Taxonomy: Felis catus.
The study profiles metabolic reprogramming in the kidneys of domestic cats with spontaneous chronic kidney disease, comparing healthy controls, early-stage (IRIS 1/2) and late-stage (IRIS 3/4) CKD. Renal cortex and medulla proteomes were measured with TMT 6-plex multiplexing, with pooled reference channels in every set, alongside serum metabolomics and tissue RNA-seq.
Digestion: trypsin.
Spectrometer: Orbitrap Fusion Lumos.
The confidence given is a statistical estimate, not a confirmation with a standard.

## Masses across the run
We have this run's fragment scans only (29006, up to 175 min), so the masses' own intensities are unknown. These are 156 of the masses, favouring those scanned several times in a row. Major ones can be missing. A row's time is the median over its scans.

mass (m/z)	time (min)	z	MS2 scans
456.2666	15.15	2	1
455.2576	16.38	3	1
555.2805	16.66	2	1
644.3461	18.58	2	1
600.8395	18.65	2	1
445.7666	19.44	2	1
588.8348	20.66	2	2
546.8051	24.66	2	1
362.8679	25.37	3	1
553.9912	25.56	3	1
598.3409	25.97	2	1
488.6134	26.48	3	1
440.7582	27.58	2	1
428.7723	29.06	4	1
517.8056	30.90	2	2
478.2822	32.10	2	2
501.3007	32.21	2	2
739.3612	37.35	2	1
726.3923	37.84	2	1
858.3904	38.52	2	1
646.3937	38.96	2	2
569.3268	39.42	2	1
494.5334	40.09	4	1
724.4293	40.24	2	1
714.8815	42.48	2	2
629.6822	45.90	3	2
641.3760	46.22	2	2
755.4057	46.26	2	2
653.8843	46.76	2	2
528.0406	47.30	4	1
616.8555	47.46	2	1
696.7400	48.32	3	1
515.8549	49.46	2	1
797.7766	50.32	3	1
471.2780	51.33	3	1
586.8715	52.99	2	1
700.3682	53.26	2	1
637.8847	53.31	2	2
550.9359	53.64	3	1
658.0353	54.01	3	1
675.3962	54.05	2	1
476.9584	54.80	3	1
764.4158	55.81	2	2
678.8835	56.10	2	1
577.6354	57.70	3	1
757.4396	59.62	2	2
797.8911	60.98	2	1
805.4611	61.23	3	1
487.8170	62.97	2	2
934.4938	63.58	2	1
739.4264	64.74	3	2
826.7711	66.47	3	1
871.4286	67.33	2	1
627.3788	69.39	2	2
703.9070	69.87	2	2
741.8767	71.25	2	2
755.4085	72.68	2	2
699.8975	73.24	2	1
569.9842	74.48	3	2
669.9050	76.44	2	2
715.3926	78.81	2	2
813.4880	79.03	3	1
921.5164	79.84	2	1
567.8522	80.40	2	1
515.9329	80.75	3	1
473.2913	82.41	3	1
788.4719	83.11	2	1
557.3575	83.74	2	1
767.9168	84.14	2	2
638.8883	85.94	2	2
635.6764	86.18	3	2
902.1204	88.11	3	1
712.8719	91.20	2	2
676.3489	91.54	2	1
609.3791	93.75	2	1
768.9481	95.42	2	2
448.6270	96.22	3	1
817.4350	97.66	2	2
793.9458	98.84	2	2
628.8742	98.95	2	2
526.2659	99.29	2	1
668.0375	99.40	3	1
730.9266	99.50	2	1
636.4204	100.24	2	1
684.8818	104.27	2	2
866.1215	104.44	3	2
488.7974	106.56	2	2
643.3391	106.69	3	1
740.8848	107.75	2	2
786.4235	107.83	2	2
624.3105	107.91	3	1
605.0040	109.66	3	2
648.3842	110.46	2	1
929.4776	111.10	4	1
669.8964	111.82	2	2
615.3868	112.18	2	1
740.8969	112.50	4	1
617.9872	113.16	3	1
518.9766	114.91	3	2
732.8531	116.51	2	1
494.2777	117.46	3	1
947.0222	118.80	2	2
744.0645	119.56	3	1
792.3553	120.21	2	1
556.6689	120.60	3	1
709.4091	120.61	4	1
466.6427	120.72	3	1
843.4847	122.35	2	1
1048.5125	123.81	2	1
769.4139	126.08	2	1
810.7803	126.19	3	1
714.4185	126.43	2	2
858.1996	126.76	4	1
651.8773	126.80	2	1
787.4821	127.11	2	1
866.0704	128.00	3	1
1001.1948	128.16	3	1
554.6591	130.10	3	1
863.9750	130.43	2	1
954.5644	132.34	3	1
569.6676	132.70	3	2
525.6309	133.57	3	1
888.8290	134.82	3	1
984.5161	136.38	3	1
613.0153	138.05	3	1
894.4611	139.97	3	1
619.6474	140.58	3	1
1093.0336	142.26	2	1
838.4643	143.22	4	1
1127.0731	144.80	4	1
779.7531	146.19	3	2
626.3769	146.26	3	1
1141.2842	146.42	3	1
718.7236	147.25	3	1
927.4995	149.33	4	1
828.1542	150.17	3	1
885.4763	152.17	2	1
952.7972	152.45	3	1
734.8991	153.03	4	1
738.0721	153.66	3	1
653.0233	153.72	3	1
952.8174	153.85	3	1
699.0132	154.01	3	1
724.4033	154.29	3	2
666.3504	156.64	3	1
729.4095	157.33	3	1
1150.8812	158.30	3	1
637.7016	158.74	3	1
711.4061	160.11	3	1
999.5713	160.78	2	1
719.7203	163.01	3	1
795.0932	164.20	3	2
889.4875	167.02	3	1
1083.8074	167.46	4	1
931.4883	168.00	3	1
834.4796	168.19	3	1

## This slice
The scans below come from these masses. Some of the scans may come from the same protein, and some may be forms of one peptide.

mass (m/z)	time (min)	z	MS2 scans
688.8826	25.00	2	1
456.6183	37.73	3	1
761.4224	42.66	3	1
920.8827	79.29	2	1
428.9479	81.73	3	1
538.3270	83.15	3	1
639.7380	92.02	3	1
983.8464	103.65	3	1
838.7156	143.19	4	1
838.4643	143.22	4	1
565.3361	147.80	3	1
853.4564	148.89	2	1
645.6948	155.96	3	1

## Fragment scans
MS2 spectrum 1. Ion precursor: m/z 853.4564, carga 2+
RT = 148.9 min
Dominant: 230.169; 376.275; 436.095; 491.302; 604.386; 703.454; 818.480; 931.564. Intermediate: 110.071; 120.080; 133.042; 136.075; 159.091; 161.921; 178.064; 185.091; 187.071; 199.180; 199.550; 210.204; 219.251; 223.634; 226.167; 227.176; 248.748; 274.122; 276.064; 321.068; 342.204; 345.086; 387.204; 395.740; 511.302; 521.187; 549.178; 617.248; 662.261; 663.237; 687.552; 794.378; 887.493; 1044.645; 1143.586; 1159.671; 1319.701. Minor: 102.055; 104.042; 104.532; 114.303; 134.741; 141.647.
What each peak is:
376.275 → y1
931.564 → y6
436.095 → internal C[+57.0215]C[+57.0215]D
230.169 → tag ion
818.480 → y5
604.386 → y3
491.302 → y2
703.454 → y4
1044.645 → y7
133.042 → Imm-C(cam)
549.178 → internal IC[+57.0215]C[+57.0215]D
199.180 → a2
1159.671 → y8
662.261 → b5
321.068 → internal C[+57.0215]C[+57.0215]
274.122 → internal IC[+57.0215]
387.204 → b3
276.064 → internal C[+57.0215]D
227.176 → b2
1319.701 → y9
342.204 → internal DIL
Proposed peptide: LIC[+57.0215]C[+57.0215]DILDVLDK[+229.1629]
Estimated confidence: 99%
Also possible: -
From: 14-3-3 domain-containing protein (YWHAE, A0ABI8AMK1)

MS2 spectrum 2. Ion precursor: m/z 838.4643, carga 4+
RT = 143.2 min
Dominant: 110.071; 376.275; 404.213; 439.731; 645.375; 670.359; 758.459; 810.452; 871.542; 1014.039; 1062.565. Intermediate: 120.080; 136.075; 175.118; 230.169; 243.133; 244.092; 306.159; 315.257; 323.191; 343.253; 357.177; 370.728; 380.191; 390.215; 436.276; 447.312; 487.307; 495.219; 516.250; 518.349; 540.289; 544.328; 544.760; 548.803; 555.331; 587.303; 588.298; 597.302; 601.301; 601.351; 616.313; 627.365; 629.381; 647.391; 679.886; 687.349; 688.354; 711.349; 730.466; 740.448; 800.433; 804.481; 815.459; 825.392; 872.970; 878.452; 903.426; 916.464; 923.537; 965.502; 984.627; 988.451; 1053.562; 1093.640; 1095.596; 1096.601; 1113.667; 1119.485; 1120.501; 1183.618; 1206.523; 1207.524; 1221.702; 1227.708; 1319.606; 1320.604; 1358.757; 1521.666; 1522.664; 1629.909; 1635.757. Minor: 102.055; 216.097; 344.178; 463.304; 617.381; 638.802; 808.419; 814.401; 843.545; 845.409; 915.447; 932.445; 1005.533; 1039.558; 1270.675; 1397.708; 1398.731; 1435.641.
What each peak is:
758.459 → b6
871.542 → b7
645.375 → b5
1014.039 → y17++
1062.565 → y18++
110.071 → Imm-H
376.275 → y1
810.452 → y5
230.169 → tag ion
647.391 → y4
518.349 → y3
923.537 → y6
495.219 → internal PPGQN[+0.9840]
1093.640 → y8
984.627 → b8
447.312 → y2
1113.667 → b9
815.459 → y13++
627.365 → b5-H2O
1227.708 → b10
1221.702 → y9
136.075 → Imm-Y
1629.909 → y13
1053.562 → y18-H2O++
1358.757 → y10
487.307 → b3
872.970 → y14++
740.448 → b6-H2O
380.191 → internal PPGQ
730.466 → a6
679.886 → y10++
244.092 → internal EN
243.133 → internal LE
544.328 → b4
357.177 → internal LEN
629.381 → y4-H2O
1005.533 → y17-NH3++
617.381 → a5
216.097 → internal EN-CO
843.545 → a7
102.055 → Imm-E
Proposed peptide: [+229.1629]-GTVGTLLLENPPGQN[+0.9840]GLTHQGLLYEAAK[+229.1629]
Estimated confidence: 98%
Also possible: -
From: isoleucine--tRNA ligase (IARS1, A0ABI7X2A0)

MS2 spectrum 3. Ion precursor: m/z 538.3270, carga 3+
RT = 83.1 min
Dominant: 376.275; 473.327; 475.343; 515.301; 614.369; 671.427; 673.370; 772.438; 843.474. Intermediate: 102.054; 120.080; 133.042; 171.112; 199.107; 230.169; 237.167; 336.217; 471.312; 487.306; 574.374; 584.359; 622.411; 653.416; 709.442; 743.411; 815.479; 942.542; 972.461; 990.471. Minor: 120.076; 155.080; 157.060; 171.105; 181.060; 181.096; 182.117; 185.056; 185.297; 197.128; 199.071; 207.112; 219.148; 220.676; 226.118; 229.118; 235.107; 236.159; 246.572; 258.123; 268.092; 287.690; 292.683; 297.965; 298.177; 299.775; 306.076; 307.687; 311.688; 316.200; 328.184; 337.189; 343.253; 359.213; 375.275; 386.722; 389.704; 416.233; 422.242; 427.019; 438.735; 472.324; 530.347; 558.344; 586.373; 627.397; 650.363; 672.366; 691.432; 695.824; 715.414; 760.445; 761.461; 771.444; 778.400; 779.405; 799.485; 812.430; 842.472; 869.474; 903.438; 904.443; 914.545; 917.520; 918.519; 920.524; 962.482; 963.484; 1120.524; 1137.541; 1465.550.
What each peak is:
473.327 → y2
843.474 → b6
673.370 → b4
671.427 → y4
376.275 → y1
772.438 → b5
942.542 → b7
237.167 → y2++
171.112 → internal VA
199.107 → internal PT
230.169 → tag ion
574.374 → y3
653.416 → y4-H2O
336.217 → y4++
471.312 → b2
815.479 → a6
343.253 → b1
914.545 → a7
558.344 → b3
181.096 → internal PT-H2O
287.690 → y3++
530.347 → a3
298.177 → internal VPT
197.128 → internal VP
Proposed peptide: [+229.1629]-LQSDVAVPTPK[+229.1629]
Estimated confidence: 99%
Also possible: -
From: Enoyl reductase (ER) domain-containing protein (CRYZ, A0ABI7XTE9)

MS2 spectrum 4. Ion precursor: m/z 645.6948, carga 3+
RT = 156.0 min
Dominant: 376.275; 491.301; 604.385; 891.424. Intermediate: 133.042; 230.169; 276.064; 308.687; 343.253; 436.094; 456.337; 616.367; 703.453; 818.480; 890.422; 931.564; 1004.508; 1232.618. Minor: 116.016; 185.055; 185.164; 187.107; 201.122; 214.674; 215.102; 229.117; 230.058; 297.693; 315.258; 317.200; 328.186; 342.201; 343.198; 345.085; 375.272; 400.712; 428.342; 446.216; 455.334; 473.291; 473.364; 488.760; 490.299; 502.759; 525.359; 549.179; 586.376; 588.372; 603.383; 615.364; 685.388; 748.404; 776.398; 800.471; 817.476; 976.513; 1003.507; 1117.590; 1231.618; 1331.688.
Against scan 1, this peptide measures about 229.16 Da heavier. Recurring here: that scan's y1, y2, y3, y4, y5 and y6. Moved by the same mass: scan 1's b2 to 456.337, b3 to 616.367, b5 to 891.424.
What each peak is:
891.424 → b5
604.385 → y3
491.301 → y2
376.275 → y1
1004.508 → b6
456.337 → b2
818.480 → y5
1232.618 → b8
616.367 → b3
703.453 → y4
230.169 → tag ion
931.564 → y6
343.253 → b1
276.064 → internal C[+57.0215]D
436.094 → internal C[+57.0215]C[+57.0215]D
133.042 → Imm-C(cam)
776.398 → b4
229.117 → internal DI
201.122 → internal DI-CO
187.107 → internal DV-CO
976.513 → a6
1117.590 → b7
342.201 → internal DIL
215.102 → internal DV
588.372 → a3
315.258 → a1
328.186 → internal LDV
748.404 → a4
473.291 → y2-H2O
586.376 → y3-H2O
549.179 → internal IC[+57.0215]C[+57.0215]D
1331.688 → b9
800.471 → y5-H2O
428.342 → a2
Proposed peptide: [+229.1629]-LIC[+57.0215]C[+57.0215]DILDVLDK[+229.1629]
Estimated confidence: 99%
Also possible: -
From: 14-3-3 domain-containing protein (YWHAE, A0ABI8AMK1)

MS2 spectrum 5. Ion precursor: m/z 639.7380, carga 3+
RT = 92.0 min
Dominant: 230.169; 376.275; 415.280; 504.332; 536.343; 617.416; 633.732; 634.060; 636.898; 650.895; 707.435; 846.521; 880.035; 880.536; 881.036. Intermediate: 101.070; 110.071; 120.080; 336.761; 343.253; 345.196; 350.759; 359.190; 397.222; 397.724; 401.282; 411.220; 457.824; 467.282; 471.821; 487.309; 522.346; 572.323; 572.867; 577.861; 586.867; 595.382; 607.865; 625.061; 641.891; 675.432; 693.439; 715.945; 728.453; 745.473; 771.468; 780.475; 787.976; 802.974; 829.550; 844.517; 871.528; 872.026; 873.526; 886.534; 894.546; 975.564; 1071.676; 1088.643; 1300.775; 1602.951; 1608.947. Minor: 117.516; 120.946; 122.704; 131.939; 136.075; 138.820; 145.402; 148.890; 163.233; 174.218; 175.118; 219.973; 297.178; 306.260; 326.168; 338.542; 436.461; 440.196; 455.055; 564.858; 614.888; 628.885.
What each peak is:
634.060 → parent-NH3+++
230.169 → tag ion
650.895 → b7++
536.343 → b5++
415.280 → b3++
376.275 → y1
504.332 → y2
617.416 → y3
633.732 → parent-H2O+++
707.435 → b8++
846.521 → y5
586.867 → b6++
471.821 → b4++
787.976 → y9++
975.564 → y6
641.891 → b7-H2O++
1071.676 → b5
771.468 → b9++
343.253 → b1
829.550 → b3
745.473 → y4
487.309 → y2-NH3
1300.775 → b7
1088.643 → y7
577.861 → b6-H2O++
728.453 → y4-NH3
101.070 → Imm-Q
350.759 → b2++
Proposed peptide: [+229.1629]-LK[+229.1629]EIETQLQK[+229.1629]
Estimated confidence: 99%
Also possible: -
From: Cytochrome P450 family 27 subfamily A member 1 (CYP27A1, A0ABI7YXW6)

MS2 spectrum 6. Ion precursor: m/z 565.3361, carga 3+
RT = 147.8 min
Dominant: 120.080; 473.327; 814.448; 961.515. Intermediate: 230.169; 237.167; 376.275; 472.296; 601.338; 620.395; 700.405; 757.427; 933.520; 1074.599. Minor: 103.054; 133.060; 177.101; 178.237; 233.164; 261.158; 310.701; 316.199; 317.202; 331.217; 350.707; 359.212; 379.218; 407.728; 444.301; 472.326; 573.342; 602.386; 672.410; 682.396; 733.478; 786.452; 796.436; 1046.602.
What each peak is:
473.327 → y2
814.448 → b6
120.080 → Imm-F
961.515 → b7
376.275 → y1
237.167 → y2++
601.338 → b3
620.395 → y3
933.520 → a7
1074.599 → b8
757.427 → b5
230.169 → tag ion
700.405 → b4
472.296 → b2
359.212 → b1
682.396 → b4-H2O
233.164 → internal FL-CO
310.701 → y3++
733.478 → y4
786.452 → a6
573.342 → a3
1046.602 → a8
261.158 → internal FL
796.436 → b6-H2O
602.386 → y3-H2O
672.410 → a4
331.217 → a1
444.301 → a2
Proposed peptide: [+229.1629]-EIEVGGFLFPK[+229.1629]
Estimated confidence: 99%
Also possible: -
From: Cytochrome P450 family 27 subfamily A member 1 (CYP27A1, A0ABI7YXW6)

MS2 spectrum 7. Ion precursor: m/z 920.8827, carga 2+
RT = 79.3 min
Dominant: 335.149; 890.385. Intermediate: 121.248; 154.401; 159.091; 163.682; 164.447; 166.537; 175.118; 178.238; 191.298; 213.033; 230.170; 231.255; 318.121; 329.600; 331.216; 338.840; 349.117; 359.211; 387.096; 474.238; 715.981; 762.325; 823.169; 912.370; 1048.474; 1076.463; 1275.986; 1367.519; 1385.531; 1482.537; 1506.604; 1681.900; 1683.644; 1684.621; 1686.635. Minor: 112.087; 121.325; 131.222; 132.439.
What each peak is:
335.149 → y2
890.385 → b5
474.238 → b2
230.170 → tag ion
762.325 → b4
1076.463 → b6
1506.604 → b9
359.211 → b1
159.091 → Imm-W
1367.519 → y9
175.118 → y1
912.370 → parent-NH3++
1482.537 → y10
1048.474 → a6
318.121 → y2-NH3
331.216 → a1
112.087 → Imm-R-NH3
Proposed peptide: [+229.1629]-EDC[+57.0215]QQWWEDC[+57.0215]R
Estimated confidence: 99%
Also possible: -
From: Folate receptor-like domain-containing protein (FOLR1, A0ABI8A8H4)

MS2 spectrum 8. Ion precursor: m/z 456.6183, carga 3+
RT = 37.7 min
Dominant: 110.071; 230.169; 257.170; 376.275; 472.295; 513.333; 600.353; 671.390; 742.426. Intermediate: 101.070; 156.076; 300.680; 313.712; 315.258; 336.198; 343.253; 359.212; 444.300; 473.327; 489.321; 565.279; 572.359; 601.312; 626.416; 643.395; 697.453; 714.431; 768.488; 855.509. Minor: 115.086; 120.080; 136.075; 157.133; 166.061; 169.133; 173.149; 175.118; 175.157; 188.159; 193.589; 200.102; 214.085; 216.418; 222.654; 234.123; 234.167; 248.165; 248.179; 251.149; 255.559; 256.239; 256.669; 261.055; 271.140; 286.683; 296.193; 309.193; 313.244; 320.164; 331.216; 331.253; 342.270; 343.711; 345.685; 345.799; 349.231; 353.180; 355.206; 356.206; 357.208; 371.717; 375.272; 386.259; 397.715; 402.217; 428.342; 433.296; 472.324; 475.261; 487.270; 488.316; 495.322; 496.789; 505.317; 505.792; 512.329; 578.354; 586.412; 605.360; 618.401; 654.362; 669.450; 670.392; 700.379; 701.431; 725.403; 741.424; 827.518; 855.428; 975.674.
What each peak is:
376.275 → y1
513.333 → y2
671.390 → b4
257.170 → y2++
600.353 → b3
742.426 → b5
230.169 → tag ion
110.071 → Imm-H
472.295 → b2
359.212 → b1
626.416 → y3
855.509 → b6
714.431 → a5
643.395 → a4
697.453 → y4
313.712 → y3++
101.070 → Imm-Q
444.300 → a2
768.488 → y5
572.359 → a3
251.149 → internal LH
331.216 → a1
495.322 → y2-H2O
505.317 → y7++
654.362 → b4-NH3
827.518 → a6
349.231 → y4++
271.140 → internal QAA
725.403 → b5-NH3
496.789 → b7++
200.102 → internal QA
Proposed peptide: [+229.1629]-EIQAALHK[+229.1629]
Estimated confidence: 99%
Also possible: -
From: Cytochrome P450 family 27 subfamily A member 1 (CYP27A1, A0ABI7YXW6)

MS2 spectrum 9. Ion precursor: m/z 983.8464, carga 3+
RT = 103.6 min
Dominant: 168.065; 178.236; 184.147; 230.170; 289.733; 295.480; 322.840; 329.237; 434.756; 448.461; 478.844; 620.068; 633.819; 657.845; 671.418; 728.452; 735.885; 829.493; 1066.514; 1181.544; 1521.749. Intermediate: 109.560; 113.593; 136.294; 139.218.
What each peak is:
829.493 → b7
1181.544 → y10
230.170 → tag ion
1521.749 → y13
728.452 → b6
329.237 → b1
671.418 → b5
1066.514 → y9
Proposed peptide: [+229.1629]-VLGTAGTGEGQNIVLQN[+0.9840]GAHEVFNHR via the M+1 peak
Estimated confidence: 90%
Also possible: -
From: Enoyl reductase (ER) domain-containing protein (CRYZ, A0ABI7XTE9)

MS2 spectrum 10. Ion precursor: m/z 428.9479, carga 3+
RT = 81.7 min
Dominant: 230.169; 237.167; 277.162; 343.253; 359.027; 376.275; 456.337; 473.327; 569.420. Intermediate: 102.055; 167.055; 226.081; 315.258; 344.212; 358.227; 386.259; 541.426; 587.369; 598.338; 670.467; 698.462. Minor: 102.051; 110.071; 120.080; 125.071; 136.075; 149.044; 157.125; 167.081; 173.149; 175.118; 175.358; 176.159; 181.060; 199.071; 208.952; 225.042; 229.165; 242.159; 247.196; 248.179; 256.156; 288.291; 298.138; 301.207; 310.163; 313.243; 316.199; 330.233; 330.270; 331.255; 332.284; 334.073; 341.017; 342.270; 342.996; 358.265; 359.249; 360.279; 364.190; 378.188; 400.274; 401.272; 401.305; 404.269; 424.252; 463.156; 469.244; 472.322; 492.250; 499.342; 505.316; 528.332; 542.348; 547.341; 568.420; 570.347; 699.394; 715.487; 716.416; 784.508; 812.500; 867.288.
What each peak is:
456.337 → b2
473.327 → y2
376.275 → y1
569.420 → b3
343.253 → b1
230.169 → tag ion
237.167 → y2++
698.462 → b4
102.055 → Imm-E
315.258 → a1
541.426 → a3
670.467 → a4
587.369 → y3
812.500 → b5
784.508 → a5
358.265 → y1-H2O
716.416 → y4
359.249 → y1-NH3
570.347 → y3-NH3
Proposed peptide: [+229.1629]-LLLENPK[+229.1629]
Estimated confidence: 50%
Also possible: [+229.1629]-ILIENPK[+229.1629], probability 50%
From: isoleucine--tRNA ligase (IARS1, A0ABI7X2A0)

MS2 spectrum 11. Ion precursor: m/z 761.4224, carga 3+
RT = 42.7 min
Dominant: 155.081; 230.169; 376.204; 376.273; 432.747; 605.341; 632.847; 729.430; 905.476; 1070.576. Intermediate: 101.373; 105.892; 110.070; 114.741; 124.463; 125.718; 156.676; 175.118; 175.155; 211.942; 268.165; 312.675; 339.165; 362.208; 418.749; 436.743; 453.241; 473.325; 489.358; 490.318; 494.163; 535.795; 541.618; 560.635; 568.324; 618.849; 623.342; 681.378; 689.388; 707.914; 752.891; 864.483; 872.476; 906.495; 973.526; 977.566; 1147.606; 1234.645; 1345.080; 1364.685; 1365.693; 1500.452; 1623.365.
What each peak is:
376.204 → b4++
230.169 → tag ion
376.273 → y1
432.747 → b5++
605.341 → y3
977.566 → b6
1147.606 → y9
864.483 → b5
1234.645 → y10
906.495 → y6
490.318 → y2
623.342 → b3
568.324 → b8++
110.070 → Imm-H
Proposed peptide: [+229.1629]-HQQQLLASPGSSTLDNK[+229.1629]
Estimated confidence: 99%
Also possible: -
From: Exportin-4 (XPO4, A0ABI7Z0J5)

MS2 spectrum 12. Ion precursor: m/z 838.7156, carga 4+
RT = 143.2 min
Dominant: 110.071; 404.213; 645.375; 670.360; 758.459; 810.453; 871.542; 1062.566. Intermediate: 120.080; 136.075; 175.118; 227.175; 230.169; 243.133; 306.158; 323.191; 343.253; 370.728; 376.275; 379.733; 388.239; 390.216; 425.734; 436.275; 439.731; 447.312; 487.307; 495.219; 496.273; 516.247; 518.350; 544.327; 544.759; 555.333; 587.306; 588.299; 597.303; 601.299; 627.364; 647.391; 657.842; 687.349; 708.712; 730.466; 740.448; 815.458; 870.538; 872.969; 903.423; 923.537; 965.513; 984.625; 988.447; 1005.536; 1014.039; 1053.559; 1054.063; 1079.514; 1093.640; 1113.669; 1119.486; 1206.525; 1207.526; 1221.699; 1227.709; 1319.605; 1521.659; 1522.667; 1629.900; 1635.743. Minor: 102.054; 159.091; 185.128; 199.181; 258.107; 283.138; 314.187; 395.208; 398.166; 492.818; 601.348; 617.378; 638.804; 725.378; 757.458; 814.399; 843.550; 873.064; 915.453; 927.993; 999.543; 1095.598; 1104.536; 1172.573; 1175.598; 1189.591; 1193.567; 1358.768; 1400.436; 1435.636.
What each peak is:
758.459 → b6
871.542 → b7
645.375 → b5
1062.566 → y18++
110.071 → Imm-H
810.453 → y5
647.391 → y4
376.275 → y1
1014.039 → y17++
1093.640 → y8
230.169 → tag ion
518.350 → y3
923.537 → y6
984.625 → b8
495.219 → internal PPGQN[+0.9840]
1227.709 → b10
447.312 → y2
1113.669 → b9
815.458 → y13++
627.364 → b5-H2O
1054.063 → y18-H2O++ isotope
872.969 → y14++
1221.699 → y9
136.075 → Imm-Y
1629.900 → y13
487.307 → b3
740.448 → b6-H2O
544.327 → b4
965.513 → y16++
1053.559 → y18-H2O++
730.466 → a6
388.239 → b2
243.133 → internal LE
708.712 → y18+++
227.175 → internal LL
398.166 → internal PGQN[+0.9840]
1358.768 → y10
1175.598 → y20-NH3++
199.181 → internal LL-CO
843.550 → a7
102.054 → Imm-E
283.138 → internal PGQ
617.378 → a5
927.993 → y15-H2O++
Proposed peptide: [+229.1629]-GTVGTLLLENPPGQN[+0.9840]GLTHQGLLYEAAK[+229.1629] via the M+1 peak
Estimated confidence: 90%
Also possible: -
From: isoleucine--tRNA ligase (IARS1, A0ABI7X2A0)

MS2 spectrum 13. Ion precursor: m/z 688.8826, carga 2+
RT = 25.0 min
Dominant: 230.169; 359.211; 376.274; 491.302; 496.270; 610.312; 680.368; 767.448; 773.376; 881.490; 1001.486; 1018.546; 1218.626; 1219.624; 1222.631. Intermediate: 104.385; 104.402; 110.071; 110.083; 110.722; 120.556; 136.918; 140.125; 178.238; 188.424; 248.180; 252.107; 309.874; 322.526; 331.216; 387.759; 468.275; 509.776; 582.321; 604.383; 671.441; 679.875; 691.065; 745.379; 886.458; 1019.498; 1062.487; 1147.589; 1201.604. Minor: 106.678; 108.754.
What each peak is:
376.274 → y1
230.169 → tag ion
359.211 → b1
1001.486 → b6
881.490 → y5
767.448 → y4
610.312 → b3
491.302 → y2
1018.546 → y6
773.376 → b4
496.270 → b2
680.368 → parent-NH3++
604.383 → y3
886.458 → b5
331.216 → a1
509.776 → y6++
110.071 → Imm-H
468.275 → a2
745.379 → a4
582.321 → a3
679.875 → parent-H2O++
252.107 → internal HN
Proposed peptide: [+229.1629]-EHNYIDK[+229.1629]
Estimated confidence: 99%
Also possible: -
From: Enoyl reductase (ER) domain-containing protein (CRYZ, A0ABI7XTE9)

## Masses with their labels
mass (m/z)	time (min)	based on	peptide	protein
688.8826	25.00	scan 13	[+229.1629]-EHNYIDK[+229.1629]	CRYZ
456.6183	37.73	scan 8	[+229.1629]-EIQAALHK[+229.1629]	CYP27A1
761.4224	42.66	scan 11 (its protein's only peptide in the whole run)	[+229.1629]-HQQQLLASPGSSTLDNK[+229.1629]	XPO4 (rests on one peptide)
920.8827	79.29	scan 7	[+229.1629]-EDC[+57.0215]QQWWEDC[+57.0215]R	FOLR1
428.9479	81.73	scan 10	[+229.1629]-LLLENPK[+229.1629] (I or L uncertain)	IARS1
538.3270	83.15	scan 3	[+229.1629]-LQSDVAVPTPK[+229.1629]	CRYZ
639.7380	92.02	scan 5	[+229.1629]-LK[+229.1629]EIETQLQK[+229.1629]	CYP27A1
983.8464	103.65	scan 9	[+229.1629]-VLGTAGTGEGQNIVLQN[+0.9840]GAHEVFNHR via the M+1 peak	CRYZ
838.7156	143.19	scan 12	[+229.1629]-GTVGTLLLENPPGQN[+0.9840]GLTHQGLLYEAAK[+229.1629] via the M+1 peak	IARS1
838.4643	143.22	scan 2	[+229.1629]-GTVGTLLLENPPGQN[+0.9840]GLTHQGLLYEAAK[+229.1629]	IARS1
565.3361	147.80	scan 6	[+229.1629]-EIEVGGFLFPK[+229.1629]	CYP27A1
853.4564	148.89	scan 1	LIC[+57.0215]C[+57.0215]DILDVLDK[+229.1629]	YWHAE
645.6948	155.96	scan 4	[+229.1629]-LIC[+57.0215]C[+57.0215]DILDVLDK[+229.1629]	YWHAE

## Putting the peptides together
- Scans 2, 10 and 12: 2 peptides of isoleucine--tRNA ligase (IARS1, A0ABI7X2A0). These scans cover residues 1138-1144 and 1229-1256 of its 1302 residues.
- Scans 3, 9 and 13: 3 peptides of Enoyl reductase (ER) domain-containing protein (CRYZ, A0ABI7XTE9). These scans cover residues 45-55 and 197-229 of its 351 residues.
- Scans 5, 6 and 8: 3 peptides of Cytochrome P450 family 27 subfamily A member 1 (CYP27A1, A0ABI7YXW6). These scans cover residues 293-302, 359-366 and 414-424 of its 535 residues.